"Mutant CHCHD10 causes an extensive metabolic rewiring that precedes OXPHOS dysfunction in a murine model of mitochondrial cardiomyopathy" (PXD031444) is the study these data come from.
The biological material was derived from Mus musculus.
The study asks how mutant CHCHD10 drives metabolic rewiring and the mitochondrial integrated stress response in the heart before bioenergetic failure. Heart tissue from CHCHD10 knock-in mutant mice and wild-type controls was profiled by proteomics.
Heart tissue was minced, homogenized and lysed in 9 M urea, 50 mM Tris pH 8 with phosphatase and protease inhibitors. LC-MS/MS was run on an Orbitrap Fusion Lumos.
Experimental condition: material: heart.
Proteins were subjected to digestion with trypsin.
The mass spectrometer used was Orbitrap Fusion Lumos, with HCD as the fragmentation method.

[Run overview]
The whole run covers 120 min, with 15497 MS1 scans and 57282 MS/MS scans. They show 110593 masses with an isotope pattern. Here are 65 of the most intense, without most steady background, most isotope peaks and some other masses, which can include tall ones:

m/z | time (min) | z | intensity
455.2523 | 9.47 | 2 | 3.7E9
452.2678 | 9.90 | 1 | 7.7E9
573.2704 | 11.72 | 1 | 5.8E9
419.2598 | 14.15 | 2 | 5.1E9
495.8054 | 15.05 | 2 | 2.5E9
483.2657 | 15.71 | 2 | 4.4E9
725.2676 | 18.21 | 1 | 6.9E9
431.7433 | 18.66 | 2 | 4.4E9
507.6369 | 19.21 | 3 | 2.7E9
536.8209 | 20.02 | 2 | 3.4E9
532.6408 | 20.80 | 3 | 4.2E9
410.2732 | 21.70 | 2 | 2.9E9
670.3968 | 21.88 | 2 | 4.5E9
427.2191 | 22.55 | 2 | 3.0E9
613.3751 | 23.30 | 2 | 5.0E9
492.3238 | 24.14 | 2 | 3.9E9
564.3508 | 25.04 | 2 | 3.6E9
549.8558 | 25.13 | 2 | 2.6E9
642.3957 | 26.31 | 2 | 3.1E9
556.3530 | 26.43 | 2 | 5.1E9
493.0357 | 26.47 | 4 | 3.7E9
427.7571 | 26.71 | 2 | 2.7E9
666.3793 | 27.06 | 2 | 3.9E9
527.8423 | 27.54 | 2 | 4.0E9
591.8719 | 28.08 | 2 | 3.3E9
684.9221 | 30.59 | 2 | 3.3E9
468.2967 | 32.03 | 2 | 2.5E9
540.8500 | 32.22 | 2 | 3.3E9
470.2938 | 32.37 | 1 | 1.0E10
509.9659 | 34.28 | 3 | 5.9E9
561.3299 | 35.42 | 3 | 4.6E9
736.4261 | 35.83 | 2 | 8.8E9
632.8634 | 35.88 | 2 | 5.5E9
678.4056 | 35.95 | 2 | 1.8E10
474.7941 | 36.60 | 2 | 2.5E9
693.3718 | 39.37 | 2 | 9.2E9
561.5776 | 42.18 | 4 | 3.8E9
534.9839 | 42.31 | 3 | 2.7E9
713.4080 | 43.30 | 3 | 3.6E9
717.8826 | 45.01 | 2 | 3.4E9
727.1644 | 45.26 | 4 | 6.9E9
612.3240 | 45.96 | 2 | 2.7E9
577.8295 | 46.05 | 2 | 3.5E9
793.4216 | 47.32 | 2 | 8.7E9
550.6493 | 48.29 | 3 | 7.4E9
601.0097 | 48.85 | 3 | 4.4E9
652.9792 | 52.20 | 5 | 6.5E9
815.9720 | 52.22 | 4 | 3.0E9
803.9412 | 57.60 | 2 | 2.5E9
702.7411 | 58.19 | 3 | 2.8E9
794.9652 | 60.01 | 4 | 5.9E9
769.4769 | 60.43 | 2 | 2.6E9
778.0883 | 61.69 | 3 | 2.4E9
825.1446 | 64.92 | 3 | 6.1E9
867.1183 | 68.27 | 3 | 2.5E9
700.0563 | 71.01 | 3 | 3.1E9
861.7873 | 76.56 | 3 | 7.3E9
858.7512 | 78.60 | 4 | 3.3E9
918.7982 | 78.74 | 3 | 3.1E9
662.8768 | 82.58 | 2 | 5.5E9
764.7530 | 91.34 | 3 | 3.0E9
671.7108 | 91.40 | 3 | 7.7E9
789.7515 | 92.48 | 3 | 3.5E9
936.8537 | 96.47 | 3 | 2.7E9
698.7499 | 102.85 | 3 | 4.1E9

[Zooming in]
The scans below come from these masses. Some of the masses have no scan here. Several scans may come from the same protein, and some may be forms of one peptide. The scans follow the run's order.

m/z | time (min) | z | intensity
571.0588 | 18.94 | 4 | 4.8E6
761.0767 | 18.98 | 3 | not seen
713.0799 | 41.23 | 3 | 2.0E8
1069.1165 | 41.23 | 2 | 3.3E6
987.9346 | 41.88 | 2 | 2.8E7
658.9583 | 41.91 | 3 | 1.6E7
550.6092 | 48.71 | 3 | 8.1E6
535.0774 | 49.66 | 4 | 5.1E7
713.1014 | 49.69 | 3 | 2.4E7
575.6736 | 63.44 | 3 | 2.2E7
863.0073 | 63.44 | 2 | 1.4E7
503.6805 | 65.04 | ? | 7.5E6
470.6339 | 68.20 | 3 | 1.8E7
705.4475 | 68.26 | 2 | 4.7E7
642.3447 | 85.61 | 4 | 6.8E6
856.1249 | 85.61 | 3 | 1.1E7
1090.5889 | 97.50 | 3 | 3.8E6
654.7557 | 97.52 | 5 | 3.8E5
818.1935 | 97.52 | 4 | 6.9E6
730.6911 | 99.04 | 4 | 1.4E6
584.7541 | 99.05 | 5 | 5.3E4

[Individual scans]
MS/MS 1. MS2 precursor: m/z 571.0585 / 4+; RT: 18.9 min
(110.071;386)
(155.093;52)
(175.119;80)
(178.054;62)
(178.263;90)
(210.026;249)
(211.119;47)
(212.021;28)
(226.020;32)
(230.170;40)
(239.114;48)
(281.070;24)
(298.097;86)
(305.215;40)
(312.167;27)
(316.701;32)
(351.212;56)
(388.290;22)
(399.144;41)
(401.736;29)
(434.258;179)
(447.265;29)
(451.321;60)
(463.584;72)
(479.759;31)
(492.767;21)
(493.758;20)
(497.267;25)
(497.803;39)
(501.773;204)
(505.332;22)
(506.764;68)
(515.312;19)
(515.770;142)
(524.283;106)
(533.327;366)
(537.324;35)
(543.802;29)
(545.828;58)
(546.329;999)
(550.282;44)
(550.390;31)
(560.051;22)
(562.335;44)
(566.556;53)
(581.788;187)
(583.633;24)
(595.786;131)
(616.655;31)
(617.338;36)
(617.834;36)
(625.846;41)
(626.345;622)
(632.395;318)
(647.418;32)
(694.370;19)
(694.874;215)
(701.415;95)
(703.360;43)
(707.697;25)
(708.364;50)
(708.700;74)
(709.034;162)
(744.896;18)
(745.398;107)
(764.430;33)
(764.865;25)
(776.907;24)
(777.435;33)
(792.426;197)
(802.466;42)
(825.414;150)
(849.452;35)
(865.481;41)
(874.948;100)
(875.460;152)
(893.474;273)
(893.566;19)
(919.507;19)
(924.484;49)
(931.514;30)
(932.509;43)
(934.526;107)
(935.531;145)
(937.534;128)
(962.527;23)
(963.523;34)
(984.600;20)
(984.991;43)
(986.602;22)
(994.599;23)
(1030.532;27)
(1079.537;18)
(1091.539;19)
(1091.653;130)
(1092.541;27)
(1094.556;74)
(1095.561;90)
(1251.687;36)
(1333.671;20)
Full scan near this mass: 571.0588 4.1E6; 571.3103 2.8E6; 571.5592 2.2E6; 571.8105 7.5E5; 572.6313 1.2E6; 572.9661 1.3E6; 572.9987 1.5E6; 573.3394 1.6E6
Matched peaks: 110.071 [immonium H]; 175.119 [y1]; 211.119 [int. TH-CO]; 239.114 [int. TH]; 298.097 [int. HC[Carbamidomethyl]]; 305.215 [cleaved tag]; 399.144 [int. C[Carbamidomethyl]TH]; 434.258 [b1]; 463.584 [y10+++]; 497.267 [y11+++]; 497.803 [y7++]; 505.332 [a2]; 506.764 [b6-H2O++]; 515.312 [b2-H2O]; 515.770 [b6++]; 533.327 [b2]; 537.324 [y8-H2O++]; 546.329 [y8++]; 566.556 [precursor-H2O++++]; 583.633 [y13+++]; 595.786 [b7++]; 616.655 [y14+++]; 617.338 [y9-H2O++]; 617.834 [y9-NH3++]; 626.345 [y9++]; 632.395 [b3]; 647.418 [y3-NH3]; 694.874 [y10++]; 745.398 [y11++]; 764.430 [a4]; 764.865 [b11-H2O++]; 792.426 [b4]; 825.414 [y12++]; 865.481 [a5]; 874.948 [y13++]; 875.460 [b5-H2O]; 893.474 [b5]; 924.484 [y14++]; 994.599 [y7]; 1030.532 [b6]; 1091.653 [y8]; 1251.687 [y9]
ID: [TMTpro]-EVVC[Carbamidomethyl]THC[Carbamidomethyl]PTGTAGK[TMTpro]R, confident, 99%

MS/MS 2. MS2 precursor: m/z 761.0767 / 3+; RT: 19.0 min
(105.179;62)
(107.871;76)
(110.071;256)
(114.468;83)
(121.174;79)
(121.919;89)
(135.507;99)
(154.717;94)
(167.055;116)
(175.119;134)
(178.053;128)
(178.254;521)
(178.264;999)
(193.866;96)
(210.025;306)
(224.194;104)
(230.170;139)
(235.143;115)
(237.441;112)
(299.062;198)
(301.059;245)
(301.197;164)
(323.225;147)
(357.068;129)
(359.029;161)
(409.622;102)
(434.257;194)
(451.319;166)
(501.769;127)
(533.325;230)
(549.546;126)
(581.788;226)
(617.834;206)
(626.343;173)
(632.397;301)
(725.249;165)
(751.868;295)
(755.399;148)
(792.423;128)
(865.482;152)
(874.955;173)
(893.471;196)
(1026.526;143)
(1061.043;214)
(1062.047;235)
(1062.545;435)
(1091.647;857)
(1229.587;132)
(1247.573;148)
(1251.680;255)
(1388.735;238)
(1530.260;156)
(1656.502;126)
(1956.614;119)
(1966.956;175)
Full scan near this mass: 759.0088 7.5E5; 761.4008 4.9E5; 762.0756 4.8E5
Same neutral mass as scan 1, at another charge and at about the same time. Recurring here: scan 1's b2, b3, b4, b5, y1, y8, y9 and y9++.
Matched peaks: 110.071 [immonium H]; 175.119 [y1]; 434.257 [b1]; 533.325 [b2]; 617.834 [y9-NH3++]; 626.343 [y9++]; 632.397 [b3]; 755.399 [precursor-NH3+++]; 792.423 [b4]; 865.482 [a5]; 893.471 [b5]; 1091.647 [y8]; 1251.680 [y9]; 1388.735 [y10]
ID: [TMTpro]-EVVC[Carbamidomethyl]THC[Carbamidomethyl]PTGTAGK[TMTpro]R, confident, 99%

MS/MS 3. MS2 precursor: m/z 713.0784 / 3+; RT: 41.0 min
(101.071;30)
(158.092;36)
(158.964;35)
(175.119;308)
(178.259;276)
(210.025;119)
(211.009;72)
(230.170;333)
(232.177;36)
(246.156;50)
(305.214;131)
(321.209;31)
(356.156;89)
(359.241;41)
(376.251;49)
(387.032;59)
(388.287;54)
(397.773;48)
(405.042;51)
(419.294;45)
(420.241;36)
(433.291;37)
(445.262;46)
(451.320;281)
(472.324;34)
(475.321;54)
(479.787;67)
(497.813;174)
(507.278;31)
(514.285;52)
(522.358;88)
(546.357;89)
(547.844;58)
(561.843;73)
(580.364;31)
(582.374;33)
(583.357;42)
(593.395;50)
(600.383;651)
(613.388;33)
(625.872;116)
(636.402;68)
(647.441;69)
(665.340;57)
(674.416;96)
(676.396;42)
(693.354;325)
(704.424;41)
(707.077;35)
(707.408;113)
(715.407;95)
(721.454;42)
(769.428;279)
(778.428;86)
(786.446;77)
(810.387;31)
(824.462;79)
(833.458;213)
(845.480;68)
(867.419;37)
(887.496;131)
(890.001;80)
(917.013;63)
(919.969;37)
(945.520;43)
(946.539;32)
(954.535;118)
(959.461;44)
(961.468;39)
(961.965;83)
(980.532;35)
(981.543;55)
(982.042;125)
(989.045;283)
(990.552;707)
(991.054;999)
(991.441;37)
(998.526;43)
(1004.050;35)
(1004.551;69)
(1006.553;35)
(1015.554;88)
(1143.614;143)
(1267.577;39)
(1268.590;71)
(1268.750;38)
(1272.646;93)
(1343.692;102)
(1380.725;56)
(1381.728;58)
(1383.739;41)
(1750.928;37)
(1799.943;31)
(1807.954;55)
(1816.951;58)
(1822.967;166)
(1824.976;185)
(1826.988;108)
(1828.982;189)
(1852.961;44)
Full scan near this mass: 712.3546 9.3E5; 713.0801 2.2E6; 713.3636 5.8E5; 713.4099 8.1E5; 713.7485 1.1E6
Matched peaks: 101.071 [immonium Q]; 158.092 [y1-NH3]; 175.119 [y1]; 246.156 [y2]; 305.214 [cleaved tag]; 359.241 [y3]; 397.773 [b2++]; 433.291 [b3++]; 472.324 [y4]; 497.813 [b4++]; 561.843 [b5++]; 583.357 [y5-NH3]; 600.383 [y5]; 625.872 [b6++]; 676.396 [b7++]; 707.077 [precursor-H2O+++]; 707.408 [precursor-NH3+++]; 715.407 [y6]; 769.428 [b9++]; 786.446 [y7]; 833.458 [b10++]; 887.496 [y8]; 890.001 [b11++]; 946.539 [b12++]; 998.526 [y9-NH3]; 1015.554 [y9]; 1143.614 [y10]; 1272.646 [y11]; 1343.692 [y12]
ID: [TMTpro]-GK[TMTpro]AEQQTADQLLAR, confident, 99%

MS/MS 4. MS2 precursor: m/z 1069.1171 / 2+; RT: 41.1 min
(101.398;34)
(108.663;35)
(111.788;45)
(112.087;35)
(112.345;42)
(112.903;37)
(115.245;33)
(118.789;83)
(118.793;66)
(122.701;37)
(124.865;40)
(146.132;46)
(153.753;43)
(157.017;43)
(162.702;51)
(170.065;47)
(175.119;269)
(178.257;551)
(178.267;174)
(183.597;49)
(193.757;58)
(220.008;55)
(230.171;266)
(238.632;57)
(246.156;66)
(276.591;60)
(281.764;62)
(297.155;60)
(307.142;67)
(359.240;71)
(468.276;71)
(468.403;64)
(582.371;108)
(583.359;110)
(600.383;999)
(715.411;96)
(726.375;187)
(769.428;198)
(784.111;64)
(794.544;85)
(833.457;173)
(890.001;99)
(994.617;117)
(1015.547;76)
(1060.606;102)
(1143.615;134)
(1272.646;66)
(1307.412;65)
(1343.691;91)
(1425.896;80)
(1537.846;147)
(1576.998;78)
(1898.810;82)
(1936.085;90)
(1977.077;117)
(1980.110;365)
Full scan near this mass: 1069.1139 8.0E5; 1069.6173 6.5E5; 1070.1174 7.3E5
The same neutral mass as scan 3, at another charge and at about the same time. Recurring here: that scan's y2, y3, y5, y6, y9, y10, y11 and y12.
Matched peaks: 112.087 [immonium R-NH3]; 175.119 [y1]; 246.156 [y2]; 359.240 [y3]; 583.359 [y5-NH3]; 600.383 [y5]; 715.411 [y6]; 769.428 [b9++]; 794.544 [b2]; 833.457 [b10++]; 890.001 [b11++]; 994.617 [b4]; 1015.547 [y9]; 1060.606 [precursor-NH3++]; 1143.615 [y10]; 1272.646 [y11]; 1343.691 [y12]; 1537.846 [b9]
ID: [TMTpro]-GK[TMTpro]AEQQTADQLLAR, confident, 99%

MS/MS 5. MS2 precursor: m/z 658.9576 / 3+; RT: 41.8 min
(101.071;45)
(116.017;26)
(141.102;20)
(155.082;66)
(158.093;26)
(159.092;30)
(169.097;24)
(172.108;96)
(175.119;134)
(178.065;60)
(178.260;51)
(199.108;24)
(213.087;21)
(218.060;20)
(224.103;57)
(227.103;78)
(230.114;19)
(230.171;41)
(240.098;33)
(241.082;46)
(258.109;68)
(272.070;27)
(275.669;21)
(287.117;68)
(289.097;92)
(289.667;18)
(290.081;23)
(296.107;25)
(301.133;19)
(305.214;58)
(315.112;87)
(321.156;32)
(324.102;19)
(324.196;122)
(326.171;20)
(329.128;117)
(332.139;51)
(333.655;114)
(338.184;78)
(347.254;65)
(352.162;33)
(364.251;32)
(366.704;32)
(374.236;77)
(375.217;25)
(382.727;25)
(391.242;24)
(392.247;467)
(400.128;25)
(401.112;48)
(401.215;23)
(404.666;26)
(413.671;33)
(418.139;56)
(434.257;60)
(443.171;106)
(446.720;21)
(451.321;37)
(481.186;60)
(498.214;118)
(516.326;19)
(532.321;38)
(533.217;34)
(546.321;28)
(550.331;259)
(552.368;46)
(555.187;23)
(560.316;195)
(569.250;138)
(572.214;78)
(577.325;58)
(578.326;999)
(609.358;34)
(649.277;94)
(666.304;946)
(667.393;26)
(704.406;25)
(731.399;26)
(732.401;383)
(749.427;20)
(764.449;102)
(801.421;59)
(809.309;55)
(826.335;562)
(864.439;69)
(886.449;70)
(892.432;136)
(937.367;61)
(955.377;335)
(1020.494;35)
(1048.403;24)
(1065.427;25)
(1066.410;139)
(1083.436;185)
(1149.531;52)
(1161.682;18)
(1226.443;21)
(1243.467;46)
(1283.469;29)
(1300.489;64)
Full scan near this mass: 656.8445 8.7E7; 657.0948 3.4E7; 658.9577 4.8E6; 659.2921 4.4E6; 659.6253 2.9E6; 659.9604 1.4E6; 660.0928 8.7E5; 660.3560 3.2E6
Matched peaks: 101.071 [immonium Q]; 141.102 [int. PA-CO]; 155.082 [int. PG]; 158.093 [y1-NH3]; 159.092 [immonium W]; 169.097 [int. PA]; 175.119 [y1]; 218.060 [int. GC[Carbamidomethyl]]; 230.114 [int. QE-CO]; 240.098 [int. QE-H2O]; 258.109 [int. QE]; 272.070 [int. EC[Carbamidomethyl]-H2O]; 289.097 [int. C[Carbamidomethyl]Q]; 290.081 [int. EC[Carbamidomethyl]]; 296.107 [int. C[Carbamidomethyl]Y-CO]; 305.214 [cleaved tag]; 315.112 [int. PGC[Carbamidomethyl]]; 321.156 [y2-NH3]; 324.102 [int. C[Carbamidomethyl]Y]; 329.128 [int. C[Carbamidomethyl]PA]; 333.655 [y5++]; 338.184 [y2]; 364.251 [a1]; 392.247 [b1]; 400.128 [int. C[Carbamidomethyl]QE-H2O]; 413.671 [y6++]; 418.139 [int. C[Carbamidomethyl]QE]; 443.171 [int. PGC[Carbamidomethyl]Q]; 481.186 [y3-NH3]; 498.214 [y3]; 533.217 [y8-H2O++]; 550.331 [a2]; 560.316 [b2-H2O]; 569.250 [y4]; 572.214 [int. PGC[Carbamidomethyl]QE]; 578.326 [b2]; 649.277 [y5-NH3]; 666.304 [y5]; 704.406 [a4]; 732.401 [b4]; 809.309 [y6-NH3]; 826.335 [y6]; 864.439 [a5]; 892.432 [b5]; 937.367 [y7-H2O]; 955.377 [y7]; 1020.494 [b6]; 1065.427 [y8-H2O]; 1066.410 [y8-NH3]; 1083.436 [y8]; 1149.531 [b7]; 1226.443 [y9-NH3]; 1243.467 [y9]; 1283.469 [y10-NH3]; 1300.489 [y10]
ID: [TMTpro]-SWPGC[Carbamidomethyl]QEC[Carbamidomethyl]PAC[Carbamidomethyl]YR, confident, 99%

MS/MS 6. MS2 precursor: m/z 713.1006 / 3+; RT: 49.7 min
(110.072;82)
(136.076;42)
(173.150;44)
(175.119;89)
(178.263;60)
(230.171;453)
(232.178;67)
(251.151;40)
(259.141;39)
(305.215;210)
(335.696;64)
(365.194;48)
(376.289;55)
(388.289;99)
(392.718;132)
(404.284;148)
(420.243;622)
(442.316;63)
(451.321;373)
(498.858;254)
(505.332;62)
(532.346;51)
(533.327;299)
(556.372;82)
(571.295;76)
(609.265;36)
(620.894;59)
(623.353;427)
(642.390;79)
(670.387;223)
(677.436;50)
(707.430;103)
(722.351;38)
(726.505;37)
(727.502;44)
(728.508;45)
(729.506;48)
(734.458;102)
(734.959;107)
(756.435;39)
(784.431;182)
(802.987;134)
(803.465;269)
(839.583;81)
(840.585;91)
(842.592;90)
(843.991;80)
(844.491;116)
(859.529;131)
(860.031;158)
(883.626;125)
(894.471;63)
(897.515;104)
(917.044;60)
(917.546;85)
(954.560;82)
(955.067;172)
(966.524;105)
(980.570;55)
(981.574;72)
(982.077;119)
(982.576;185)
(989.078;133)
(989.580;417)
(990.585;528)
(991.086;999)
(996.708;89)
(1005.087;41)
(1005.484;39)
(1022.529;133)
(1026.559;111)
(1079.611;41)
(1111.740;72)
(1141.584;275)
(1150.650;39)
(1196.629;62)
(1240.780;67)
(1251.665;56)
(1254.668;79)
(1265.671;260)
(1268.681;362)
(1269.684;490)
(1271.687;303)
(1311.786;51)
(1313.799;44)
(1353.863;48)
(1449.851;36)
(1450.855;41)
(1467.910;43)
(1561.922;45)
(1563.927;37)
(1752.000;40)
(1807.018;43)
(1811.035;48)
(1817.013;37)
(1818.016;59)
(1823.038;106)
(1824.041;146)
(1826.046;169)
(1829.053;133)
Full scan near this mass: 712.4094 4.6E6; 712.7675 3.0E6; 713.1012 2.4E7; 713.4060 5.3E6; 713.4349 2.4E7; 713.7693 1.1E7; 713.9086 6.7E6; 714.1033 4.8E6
Matched peaks: 110.072 [immonium H]; 305.215 [cleaved tag]; 335.696 [b3++]; 365.194 [int. IHN]; 392.718 [b4++]; 420.243 [b1]; 442.316 [y2++]; 451.321 [y1]; 498.858 [y3++]; 505.332 [a2]; 533.327 [b2]; 556.372 [y4++]; 571.295 [b7++]; 620.894 [y5++]; 642.390 [a3]; 670.387 [b3]; 677.436 [y6++]; 707.430 [precursor-NH3+++]; 734.458 [y7++]; 734.959 [y7++ M+1]; 756.435 [a4]; 784.431 [b4]; 802.987 [y8++]; 843.991 [b9++]; 844.491 [b9++ M+1]; 859.529 [y9++]; 860.031 [y9++ M+1]; 883.626 [y2]; 897.515 [b5]; 996.708 [y3]; 1026.559 [b6]; 1111.740 [y4]; 1141.584 [b7]; 1240.780 [y5]; 1254.668 [b8]; 1353.863 [y6]; 1467.910 [y7]
ID: [TMTpro]-DIHNLEDIK[TMTpro]K[TMTpro], confident, 99%
Apparently also in the isolation window: [TMTpro]-VQGVDYLATR [z=2] - 175.119 [y1]; 532.346 [b2]; 623.353 [y5]; 803.465 [b5]; 894.471 [y8]; 966.524 [b6]; 1022.529 [y9]; 1079.611 [b7]; 1150.650 [b8]

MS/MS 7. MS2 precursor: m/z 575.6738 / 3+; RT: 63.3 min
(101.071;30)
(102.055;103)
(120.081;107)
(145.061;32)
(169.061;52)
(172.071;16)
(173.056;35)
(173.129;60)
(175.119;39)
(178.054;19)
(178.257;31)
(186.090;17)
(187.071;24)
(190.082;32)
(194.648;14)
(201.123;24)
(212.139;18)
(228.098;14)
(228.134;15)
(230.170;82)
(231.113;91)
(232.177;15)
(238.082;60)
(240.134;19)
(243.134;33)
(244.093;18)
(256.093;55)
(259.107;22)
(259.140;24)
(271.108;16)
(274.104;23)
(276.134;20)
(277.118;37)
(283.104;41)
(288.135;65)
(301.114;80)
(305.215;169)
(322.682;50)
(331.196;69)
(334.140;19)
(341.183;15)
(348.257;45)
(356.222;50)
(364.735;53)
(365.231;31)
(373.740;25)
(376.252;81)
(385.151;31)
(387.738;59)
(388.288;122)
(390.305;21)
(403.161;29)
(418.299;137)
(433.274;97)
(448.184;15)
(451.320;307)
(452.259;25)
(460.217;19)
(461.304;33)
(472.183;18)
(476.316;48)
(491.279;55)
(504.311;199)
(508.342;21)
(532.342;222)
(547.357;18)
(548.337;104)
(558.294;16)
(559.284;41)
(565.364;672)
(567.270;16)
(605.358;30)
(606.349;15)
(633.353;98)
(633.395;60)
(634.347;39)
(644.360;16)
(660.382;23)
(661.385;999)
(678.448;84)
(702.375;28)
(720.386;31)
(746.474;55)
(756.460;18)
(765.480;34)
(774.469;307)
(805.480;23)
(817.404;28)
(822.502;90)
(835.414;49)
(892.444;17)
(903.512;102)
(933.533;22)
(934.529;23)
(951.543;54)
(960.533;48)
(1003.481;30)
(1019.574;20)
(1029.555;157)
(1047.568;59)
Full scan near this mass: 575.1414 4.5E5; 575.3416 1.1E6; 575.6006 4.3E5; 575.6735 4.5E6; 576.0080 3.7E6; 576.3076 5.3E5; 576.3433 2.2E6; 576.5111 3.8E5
Matched peaks: 102.055 [immonium E]; 145.061 [int. GS]; 169.061 [int. EG-H2O]; 173.129 [int. SL-CO]; 187.071 [int. EG]; 201.123 [int. SL]; 228.134 [int. LN]; 243.134 [int. EI]; 244.093 [int. NE]; 256.093 [int. EGS-H2O]; 274.104 [int. EGS]; 305.215 [cleaved tag]; 390.305 [a1]; 418.299 [b1]; 451.320 [y1]; 532.342 [b2]; 547.357 [y2-H2O]; 548.337 [y2-NH3]; 565.364 [y2]; 633.395 [a3]; 644.360 [b3-NH3]; 661.385 [b3]; 678.448 [y3]; 746.474 [a4]; 756.460 [b4-H2O]; 765.480 [y4]; 774.469 [b4]; 805.480 [y5-NH3]; 822.502 [y5]; 903.512 [b5]; 933.533 [y6-H2O]; 934.529 [y6-H2O M+1]; 951.543 [y6]; 960.533 [b6]; 1019.574 [a7]; 1029.555 [b7-H2O]; 1047.568 [b7]
ID: [TMTpro]-LNEIEGSLNK[TMTpro], confident, 99%

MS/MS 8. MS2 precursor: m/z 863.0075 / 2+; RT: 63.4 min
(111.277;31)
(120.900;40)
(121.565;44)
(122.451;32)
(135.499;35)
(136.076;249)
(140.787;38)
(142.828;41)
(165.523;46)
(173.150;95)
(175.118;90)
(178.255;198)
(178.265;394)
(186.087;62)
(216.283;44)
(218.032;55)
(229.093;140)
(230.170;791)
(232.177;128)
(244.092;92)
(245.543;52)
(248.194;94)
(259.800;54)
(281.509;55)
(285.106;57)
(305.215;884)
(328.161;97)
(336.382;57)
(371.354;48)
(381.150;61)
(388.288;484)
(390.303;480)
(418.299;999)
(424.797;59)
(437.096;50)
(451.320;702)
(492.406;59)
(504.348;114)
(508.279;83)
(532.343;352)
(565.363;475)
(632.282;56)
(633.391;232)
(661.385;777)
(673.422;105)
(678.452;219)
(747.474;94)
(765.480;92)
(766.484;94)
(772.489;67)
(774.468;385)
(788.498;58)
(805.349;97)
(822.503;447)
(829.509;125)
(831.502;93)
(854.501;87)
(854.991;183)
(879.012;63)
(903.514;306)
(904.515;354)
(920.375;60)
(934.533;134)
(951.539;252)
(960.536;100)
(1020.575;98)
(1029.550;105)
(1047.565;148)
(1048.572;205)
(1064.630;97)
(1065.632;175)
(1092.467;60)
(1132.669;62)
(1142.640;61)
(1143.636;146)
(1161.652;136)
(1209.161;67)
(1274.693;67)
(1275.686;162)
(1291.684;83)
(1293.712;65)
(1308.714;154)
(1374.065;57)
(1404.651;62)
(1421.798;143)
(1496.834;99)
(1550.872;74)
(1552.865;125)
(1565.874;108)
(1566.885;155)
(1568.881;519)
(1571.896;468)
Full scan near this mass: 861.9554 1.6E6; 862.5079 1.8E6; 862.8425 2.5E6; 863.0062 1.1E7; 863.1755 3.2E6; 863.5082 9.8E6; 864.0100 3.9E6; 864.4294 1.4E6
Same neutral mass as scan 7, in a different charge state and at about the same time. Shared peaks include scan 7's b6, b7, y1, y2, y3, y4, y5 and y6.
Matched peaks: 244.092 [int. NE]; 305.215 [cleaved tag]; 390.303 [a1]; 418.299 [b1]; 451.320 [y1]; 504.348 [a2]; 532.343 [b2]; 565.363 [y2]; 633.391 [a3]; 661.385 [b3]; 678.452 [y3]; 747.474 [y4-H2O]; 765.480 [y4]; 774.468 [b4]; 822.503 [y5]; 854.501 [precursor-NH3++]; 903.514 [b5]; 951.539 [y6]; 960.536 [b6]; 1029.550 [b7-H2O]; 1047.565 [b7]; 1064.630 [y7]; 1142.640 [b8-H2O]; 1143.636 [b8-NH3]; 1274.693 [b9]
ID: [TMTpro]-LNEIEGSLNK[TMTpro], confident, 99%

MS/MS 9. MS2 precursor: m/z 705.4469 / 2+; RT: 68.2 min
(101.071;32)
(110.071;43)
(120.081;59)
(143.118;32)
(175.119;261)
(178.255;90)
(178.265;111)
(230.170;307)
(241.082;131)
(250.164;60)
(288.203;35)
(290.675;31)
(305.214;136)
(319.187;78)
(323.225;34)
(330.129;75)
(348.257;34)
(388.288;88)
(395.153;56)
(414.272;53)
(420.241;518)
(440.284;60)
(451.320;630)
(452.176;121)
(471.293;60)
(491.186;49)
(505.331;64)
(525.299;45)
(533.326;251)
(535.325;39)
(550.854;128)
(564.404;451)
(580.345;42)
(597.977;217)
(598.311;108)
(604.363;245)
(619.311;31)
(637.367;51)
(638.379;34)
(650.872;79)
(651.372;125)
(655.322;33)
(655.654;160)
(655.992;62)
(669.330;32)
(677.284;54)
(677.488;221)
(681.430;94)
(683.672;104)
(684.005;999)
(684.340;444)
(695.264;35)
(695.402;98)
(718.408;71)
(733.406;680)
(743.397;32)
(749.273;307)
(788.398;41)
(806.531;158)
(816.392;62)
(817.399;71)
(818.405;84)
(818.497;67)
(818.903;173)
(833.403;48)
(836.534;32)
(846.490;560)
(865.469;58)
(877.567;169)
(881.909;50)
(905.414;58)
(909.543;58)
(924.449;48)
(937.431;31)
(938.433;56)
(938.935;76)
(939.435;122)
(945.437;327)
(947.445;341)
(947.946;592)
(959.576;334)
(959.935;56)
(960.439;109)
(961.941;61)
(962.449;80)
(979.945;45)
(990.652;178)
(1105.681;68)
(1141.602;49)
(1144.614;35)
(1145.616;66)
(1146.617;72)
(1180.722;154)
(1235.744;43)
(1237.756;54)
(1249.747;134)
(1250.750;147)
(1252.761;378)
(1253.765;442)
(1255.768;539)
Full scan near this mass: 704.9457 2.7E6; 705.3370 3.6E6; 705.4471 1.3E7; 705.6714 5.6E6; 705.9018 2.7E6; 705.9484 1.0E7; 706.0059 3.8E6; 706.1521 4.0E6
Matched peaks: 305.214 [cleaved tag]; 420.241 [b1]; 451.320 [y1]; 505.331 [a2]; 533.326 [b2]; 564.404 [y2]; 604.363 [b3]; 677.488 [y3]; 733.406 [b4]; 806.531 [y4]; 818.497 [a5]; 846.490 [b5]; 877.567 [y5]; 959.576 [b6]; 990.652 [y6]
ID: [TMTpro]-DIAEIIK[TMTpro], confident, 99%

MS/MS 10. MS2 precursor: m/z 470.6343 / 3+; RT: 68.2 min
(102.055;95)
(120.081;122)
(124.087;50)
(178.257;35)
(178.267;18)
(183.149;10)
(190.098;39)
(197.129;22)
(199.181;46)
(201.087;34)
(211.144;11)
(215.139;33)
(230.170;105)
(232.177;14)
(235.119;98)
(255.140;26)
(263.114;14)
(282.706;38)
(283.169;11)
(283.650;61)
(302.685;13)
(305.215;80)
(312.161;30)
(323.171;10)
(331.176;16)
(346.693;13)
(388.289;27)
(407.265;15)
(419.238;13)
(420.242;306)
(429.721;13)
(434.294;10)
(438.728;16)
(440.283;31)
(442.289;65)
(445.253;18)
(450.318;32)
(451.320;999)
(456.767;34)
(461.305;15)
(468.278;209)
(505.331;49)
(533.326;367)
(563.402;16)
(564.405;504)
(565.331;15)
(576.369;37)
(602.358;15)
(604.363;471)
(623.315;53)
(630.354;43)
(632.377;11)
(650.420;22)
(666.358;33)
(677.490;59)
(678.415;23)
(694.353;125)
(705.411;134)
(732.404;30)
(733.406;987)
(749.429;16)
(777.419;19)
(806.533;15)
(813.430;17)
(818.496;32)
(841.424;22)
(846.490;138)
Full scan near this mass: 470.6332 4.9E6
The same neutral mass as scan 9, at another charge and at about the same time. Recurring here: that scan's b2, b3, b4, b5, y1, y2, y3 and y4.
Matched peaks: 102.055 [immonium E]; 201.087 [int. AE]; 282.706 [y2++]; 305.215 [cleaved tag]; 420.242 [b1]; 434.294 [y1-NH3]; 451.320 [y1]; 505.331 [a2]; 533.326 [b2]; 564.405 [y2]; 576.369 [a3]; 604.363 [b3]; 677.490 [y3]; 705.411 [a4]; 733.406 [b4]; 806.533 [y4]; 818.496 [a5]; 846.490 [b5]
ID: [TMTpro]-DIAEIIK[TMTpro], fairly confident, 95%

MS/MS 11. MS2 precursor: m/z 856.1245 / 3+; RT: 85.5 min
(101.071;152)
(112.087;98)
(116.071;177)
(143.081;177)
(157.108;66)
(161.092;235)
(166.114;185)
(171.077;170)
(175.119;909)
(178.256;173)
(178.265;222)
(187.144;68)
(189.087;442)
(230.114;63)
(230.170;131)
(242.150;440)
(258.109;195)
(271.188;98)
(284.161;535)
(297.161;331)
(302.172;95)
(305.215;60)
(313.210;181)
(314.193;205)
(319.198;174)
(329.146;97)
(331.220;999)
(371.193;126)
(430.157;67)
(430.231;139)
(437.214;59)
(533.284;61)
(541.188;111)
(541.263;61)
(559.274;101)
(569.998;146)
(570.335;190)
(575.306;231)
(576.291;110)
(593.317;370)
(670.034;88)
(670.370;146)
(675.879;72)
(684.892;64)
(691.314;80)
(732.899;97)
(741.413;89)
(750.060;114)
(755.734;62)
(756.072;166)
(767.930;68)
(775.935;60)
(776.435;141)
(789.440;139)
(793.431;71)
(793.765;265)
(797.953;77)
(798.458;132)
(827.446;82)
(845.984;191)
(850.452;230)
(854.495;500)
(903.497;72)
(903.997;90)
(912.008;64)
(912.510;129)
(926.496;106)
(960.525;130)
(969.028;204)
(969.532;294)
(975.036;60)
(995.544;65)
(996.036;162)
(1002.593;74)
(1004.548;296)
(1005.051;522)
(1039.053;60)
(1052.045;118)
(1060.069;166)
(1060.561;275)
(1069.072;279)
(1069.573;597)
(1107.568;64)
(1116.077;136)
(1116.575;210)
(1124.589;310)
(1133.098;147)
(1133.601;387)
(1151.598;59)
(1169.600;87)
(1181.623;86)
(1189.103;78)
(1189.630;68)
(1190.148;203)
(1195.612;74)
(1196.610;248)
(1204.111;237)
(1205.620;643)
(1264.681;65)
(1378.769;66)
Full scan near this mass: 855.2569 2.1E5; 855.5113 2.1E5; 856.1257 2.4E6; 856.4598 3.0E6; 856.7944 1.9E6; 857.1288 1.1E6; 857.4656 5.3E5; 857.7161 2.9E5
Matched peaks: 101.071 [immonium Q]; 112.087 [immonium R-NH3]; 157.108 [y1-H2O]; 161.092 [a2]; 166.114 [y2++]; 171.077 [b2-H2O]; 175.119 [y1]; 189.087 [b2]; 230.114 [int. QE-CO]; 242.150 [int. LQ]; 258.109 [int. QE]; 284.161 [b3-H2O]; 297.161 [y4++]; 302.172 [b3]; 305.215 [cleaved tag]; 313.210 [y2-H2O]; 314.193 [y2-NH3]; 329.146 [int. QEA]; 331.220 [y2]; 371.193 [int. LQE]; 430.157 [int. EAND]; 430.231 [b4]; 541.263 [b5-H2O]; 559.274 [b5]; 575.306 [y4-H2O]; 576.291 [y4-NH3]; 593.317 [y4]; 675.879 [y8-NH3++]; 691.314 [y5-NH3]; 732.899 [y9-NH3++]; 741.413 [y9++]; 755.734 [y16+++]; 789.440 [y10-NH3++]; 793.431 [y17+++]; 797.953 [y10++]; 798.458 [y10++ M+1]; 845.984 [y11-NH3++]; 850.452 [precursor-NH3+++]; 854.495 [y11++]; 903.497 [y12-NH3++]; 903.997 [y12-NH3++ M+1]; 912.008 [y12++]; 912.510 [y12++ M+1]; 960.525 [y13-NH3++]; 969.028 [y13++]; 969.532 [y13++ M+1]; 995.544 [y14-H2O++]; 996.036 [y14-NH3++]; 1004.548 [y14++]; 1005.051 [y14++ M+1]; 1060.069 [y15-H2O++]; 1060.561 [y15-NH3++]; 1069.072 [y15++]; 1069.573 [y15++ M+1]; 1124.589 [y16-NH3++]; 1133.098 [y16++]; 1133.601 [y16++ M+1]
ID: STLQEANDILNNLK[TMTpro]DFDRR, confident, 99%

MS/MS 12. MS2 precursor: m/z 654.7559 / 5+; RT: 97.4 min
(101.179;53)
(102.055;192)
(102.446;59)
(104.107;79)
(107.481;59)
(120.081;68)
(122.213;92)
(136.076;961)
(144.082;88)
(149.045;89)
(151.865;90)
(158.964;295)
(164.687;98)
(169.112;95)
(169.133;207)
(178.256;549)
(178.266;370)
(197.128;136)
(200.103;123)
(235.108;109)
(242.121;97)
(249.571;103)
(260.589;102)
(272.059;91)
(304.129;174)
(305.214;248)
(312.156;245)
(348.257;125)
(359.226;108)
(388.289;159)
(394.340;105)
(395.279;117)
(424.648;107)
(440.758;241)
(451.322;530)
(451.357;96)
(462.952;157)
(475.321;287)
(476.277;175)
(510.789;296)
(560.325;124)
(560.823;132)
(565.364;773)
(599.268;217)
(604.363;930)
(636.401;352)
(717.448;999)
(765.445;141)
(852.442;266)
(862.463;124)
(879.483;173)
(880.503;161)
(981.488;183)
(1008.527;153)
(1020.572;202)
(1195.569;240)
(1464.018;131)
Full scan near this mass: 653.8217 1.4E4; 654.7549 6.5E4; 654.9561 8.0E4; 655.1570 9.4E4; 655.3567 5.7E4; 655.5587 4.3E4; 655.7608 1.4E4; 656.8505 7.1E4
Matched peaks: 102.055 [immonium E]; 136.076 [immonium Y]; 169.133 [int. PV-CO]; 197.128 [int. PV]; 200.103 [int. AQ]; 235.108 [int. YA]; 305.214 [cleaved tag]; 312.156 [int. PVD]; 348.257 [a1]; 451.322 [y1]; 475.321 [b2]; 565.364 [y2]; 599.268 [int. PVDSEA]; 604.363 [b3]; 636.401 [y3]; 717.448 [b4]; 765.445 [y4]; 862.463 [y5-NH3]; 879.483 [y5]; 880.503 [b5]; 1008.527 [y6]; 1020.572 [b7-H2O]
ID: [TMTpro]-AVEIYASVAQLTPVDSEALENEANK[TMTpro], fairly confident, 90%

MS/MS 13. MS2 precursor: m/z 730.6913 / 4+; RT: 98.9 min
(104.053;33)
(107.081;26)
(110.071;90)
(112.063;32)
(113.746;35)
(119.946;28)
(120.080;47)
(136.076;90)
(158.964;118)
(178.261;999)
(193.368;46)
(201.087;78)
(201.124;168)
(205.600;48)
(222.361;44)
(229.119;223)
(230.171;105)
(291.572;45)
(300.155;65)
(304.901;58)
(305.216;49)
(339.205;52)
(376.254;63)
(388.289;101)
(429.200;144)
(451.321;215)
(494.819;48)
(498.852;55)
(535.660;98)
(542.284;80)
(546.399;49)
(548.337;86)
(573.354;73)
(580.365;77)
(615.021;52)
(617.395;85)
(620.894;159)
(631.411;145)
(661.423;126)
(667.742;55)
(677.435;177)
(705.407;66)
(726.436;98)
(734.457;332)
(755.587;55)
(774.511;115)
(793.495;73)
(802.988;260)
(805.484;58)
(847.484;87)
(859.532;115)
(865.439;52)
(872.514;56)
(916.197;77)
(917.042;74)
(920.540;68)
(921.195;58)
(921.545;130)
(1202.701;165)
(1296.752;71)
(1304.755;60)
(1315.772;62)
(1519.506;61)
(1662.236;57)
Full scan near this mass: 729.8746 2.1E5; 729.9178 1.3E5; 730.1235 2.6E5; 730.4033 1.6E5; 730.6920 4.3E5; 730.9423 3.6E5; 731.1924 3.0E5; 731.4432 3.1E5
Against scan 6, the neutral mass is about 782.46 Da heavier. Shared peaks include that scan's y1, y3++, y5++, y6++, y7++, y8++ and y9++. Moved by the same mass: scan 6's b1 to 1202.701 (b8 here), b2 to 1315.772 (b9 here).
Matched peaks: 110.071 [immonium H]; 201.087 [int. AE]; 201.124 [a2]; 229.119 [b2]; 300.155 [b3]; 305.216 [cleaved tag]; 429.200 [b4]; 451.321 [y1]; 498.852 [y3++]; 535.660 [y8+++]; 542.284 [b5]; 548.337 [int. K[TMTpro]D]; 573.354 [y9+++]; 620.894 [y5++]; 661.423 [int. IK[TMTpro]D]; 677.435 [y6++]; 726.436 [precursor-NH3++++]; 734.457 [y7++]; 774.511 [int. IIK[TMTpro]D]; 793.495 [y12+++]; 802.988 [y8++]; 859.532 [y9++]; 917.042 [y10++]; 1202.701 [b8]; 1315.772 [b9]
ID: DIAEIIK[TMTpro]DIHNLEDIK[TMTpro]K[TMTpro], confident, 99%

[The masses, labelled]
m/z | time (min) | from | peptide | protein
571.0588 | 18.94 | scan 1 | [TMTpro]-EVVC[Carbamidomethyl]THC[Carbamidomethyl]PTGTAGK[TMTpro]R | Lamc1
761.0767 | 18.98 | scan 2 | [TMTpro]-EVVC[Carbamidomethyl]THC[Carbamidomethyl]PTGTAGK[TMTpro]R | Lamc1
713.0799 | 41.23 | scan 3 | [TMTpro]-GK[TMTpro]AEQQTADQLLAR | Lamc1
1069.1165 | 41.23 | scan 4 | [TMTpro]-GK[TMTpro]AEQQTADQLLAR | Lamc1
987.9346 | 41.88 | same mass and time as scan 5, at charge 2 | [TMTpro]-SWPGC[Carbamidomethyl]QEC[Carbamidomethyl]PAC[Carbamidomethyl]YR | Lamc1
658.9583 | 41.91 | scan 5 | [TMTpro]-SWPGC[Carbamidomethyl]QEC[Carbamidomethyl]PAC[Carbamidomethyl]YR | Lamc1
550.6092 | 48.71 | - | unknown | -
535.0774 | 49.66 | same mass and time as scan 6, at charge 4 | [TMTpro]-DIHNLEDIK[TMTpro]K[TMTpro] | Lamc1
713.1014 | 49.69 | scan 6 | [TMTpro]-DIHNLEDIK[TMTpro]K[TMTpro] | Lamc1
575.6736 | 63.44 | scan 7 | [TMTpro]-LNEIEGSLNK[TMTpro] | Lamc1
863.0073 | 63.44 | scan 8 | [TMTpro]-LNEIEGSLNK[TMTpro] | Lamc1
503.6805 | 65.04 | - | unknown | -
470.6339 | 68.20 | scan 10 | [TMTpro]-DIAEIIK[TMTpro] | Lamc1
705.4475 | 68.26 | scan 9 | [TMTpro]-DIAEIIK[TMTpro] | Lamc1
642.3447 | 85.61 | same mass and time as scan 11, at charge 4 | STLQEANDILNNLK[TMTpro]DFDRR | Lamc1
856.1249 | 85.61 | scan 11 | STLQEANDILNNLK[TMTpro]DFDRR | Lamc1
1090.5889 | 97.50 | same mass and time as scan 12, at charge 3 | [TMTpro]-AVEIYASVAQLTPVDSEALENEANK[TMTpro] | Lamc1
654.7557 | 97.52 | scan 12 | [TMTpro]-AVEIYASVAQLTPVDSEALENEANK[TMTpro] | Lamc1
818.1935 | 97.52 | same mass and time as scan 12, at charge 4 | [TMTpro]-AVEIYASVAQLTPVDSEALENEANK[TMTpro] | Lamc1
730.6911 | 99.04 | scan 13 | DIAEIIK[TMTpro]DIHNLEDIK[TMTpro]K[TMTpro] | Lamc1
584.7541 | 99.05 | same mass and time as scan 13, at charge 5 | DIAEIIK[TMTpro]DIHNLEDIK[TMTpro]K[TMTpro] | Lamc1

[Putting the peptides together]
- Scans 1, 2, 3, 4, 5, 6, 7, 8, 9, 10, 11, 12 and 13: 9 peptides of Laminin subunit gamma-1 (Lamc1, P02468). These scans cover residues 787-801, 1022-1034, 1262-1286, 1326-1339, 1356-1374, 1533-1542 and 1576-1592 of its 1607 residues.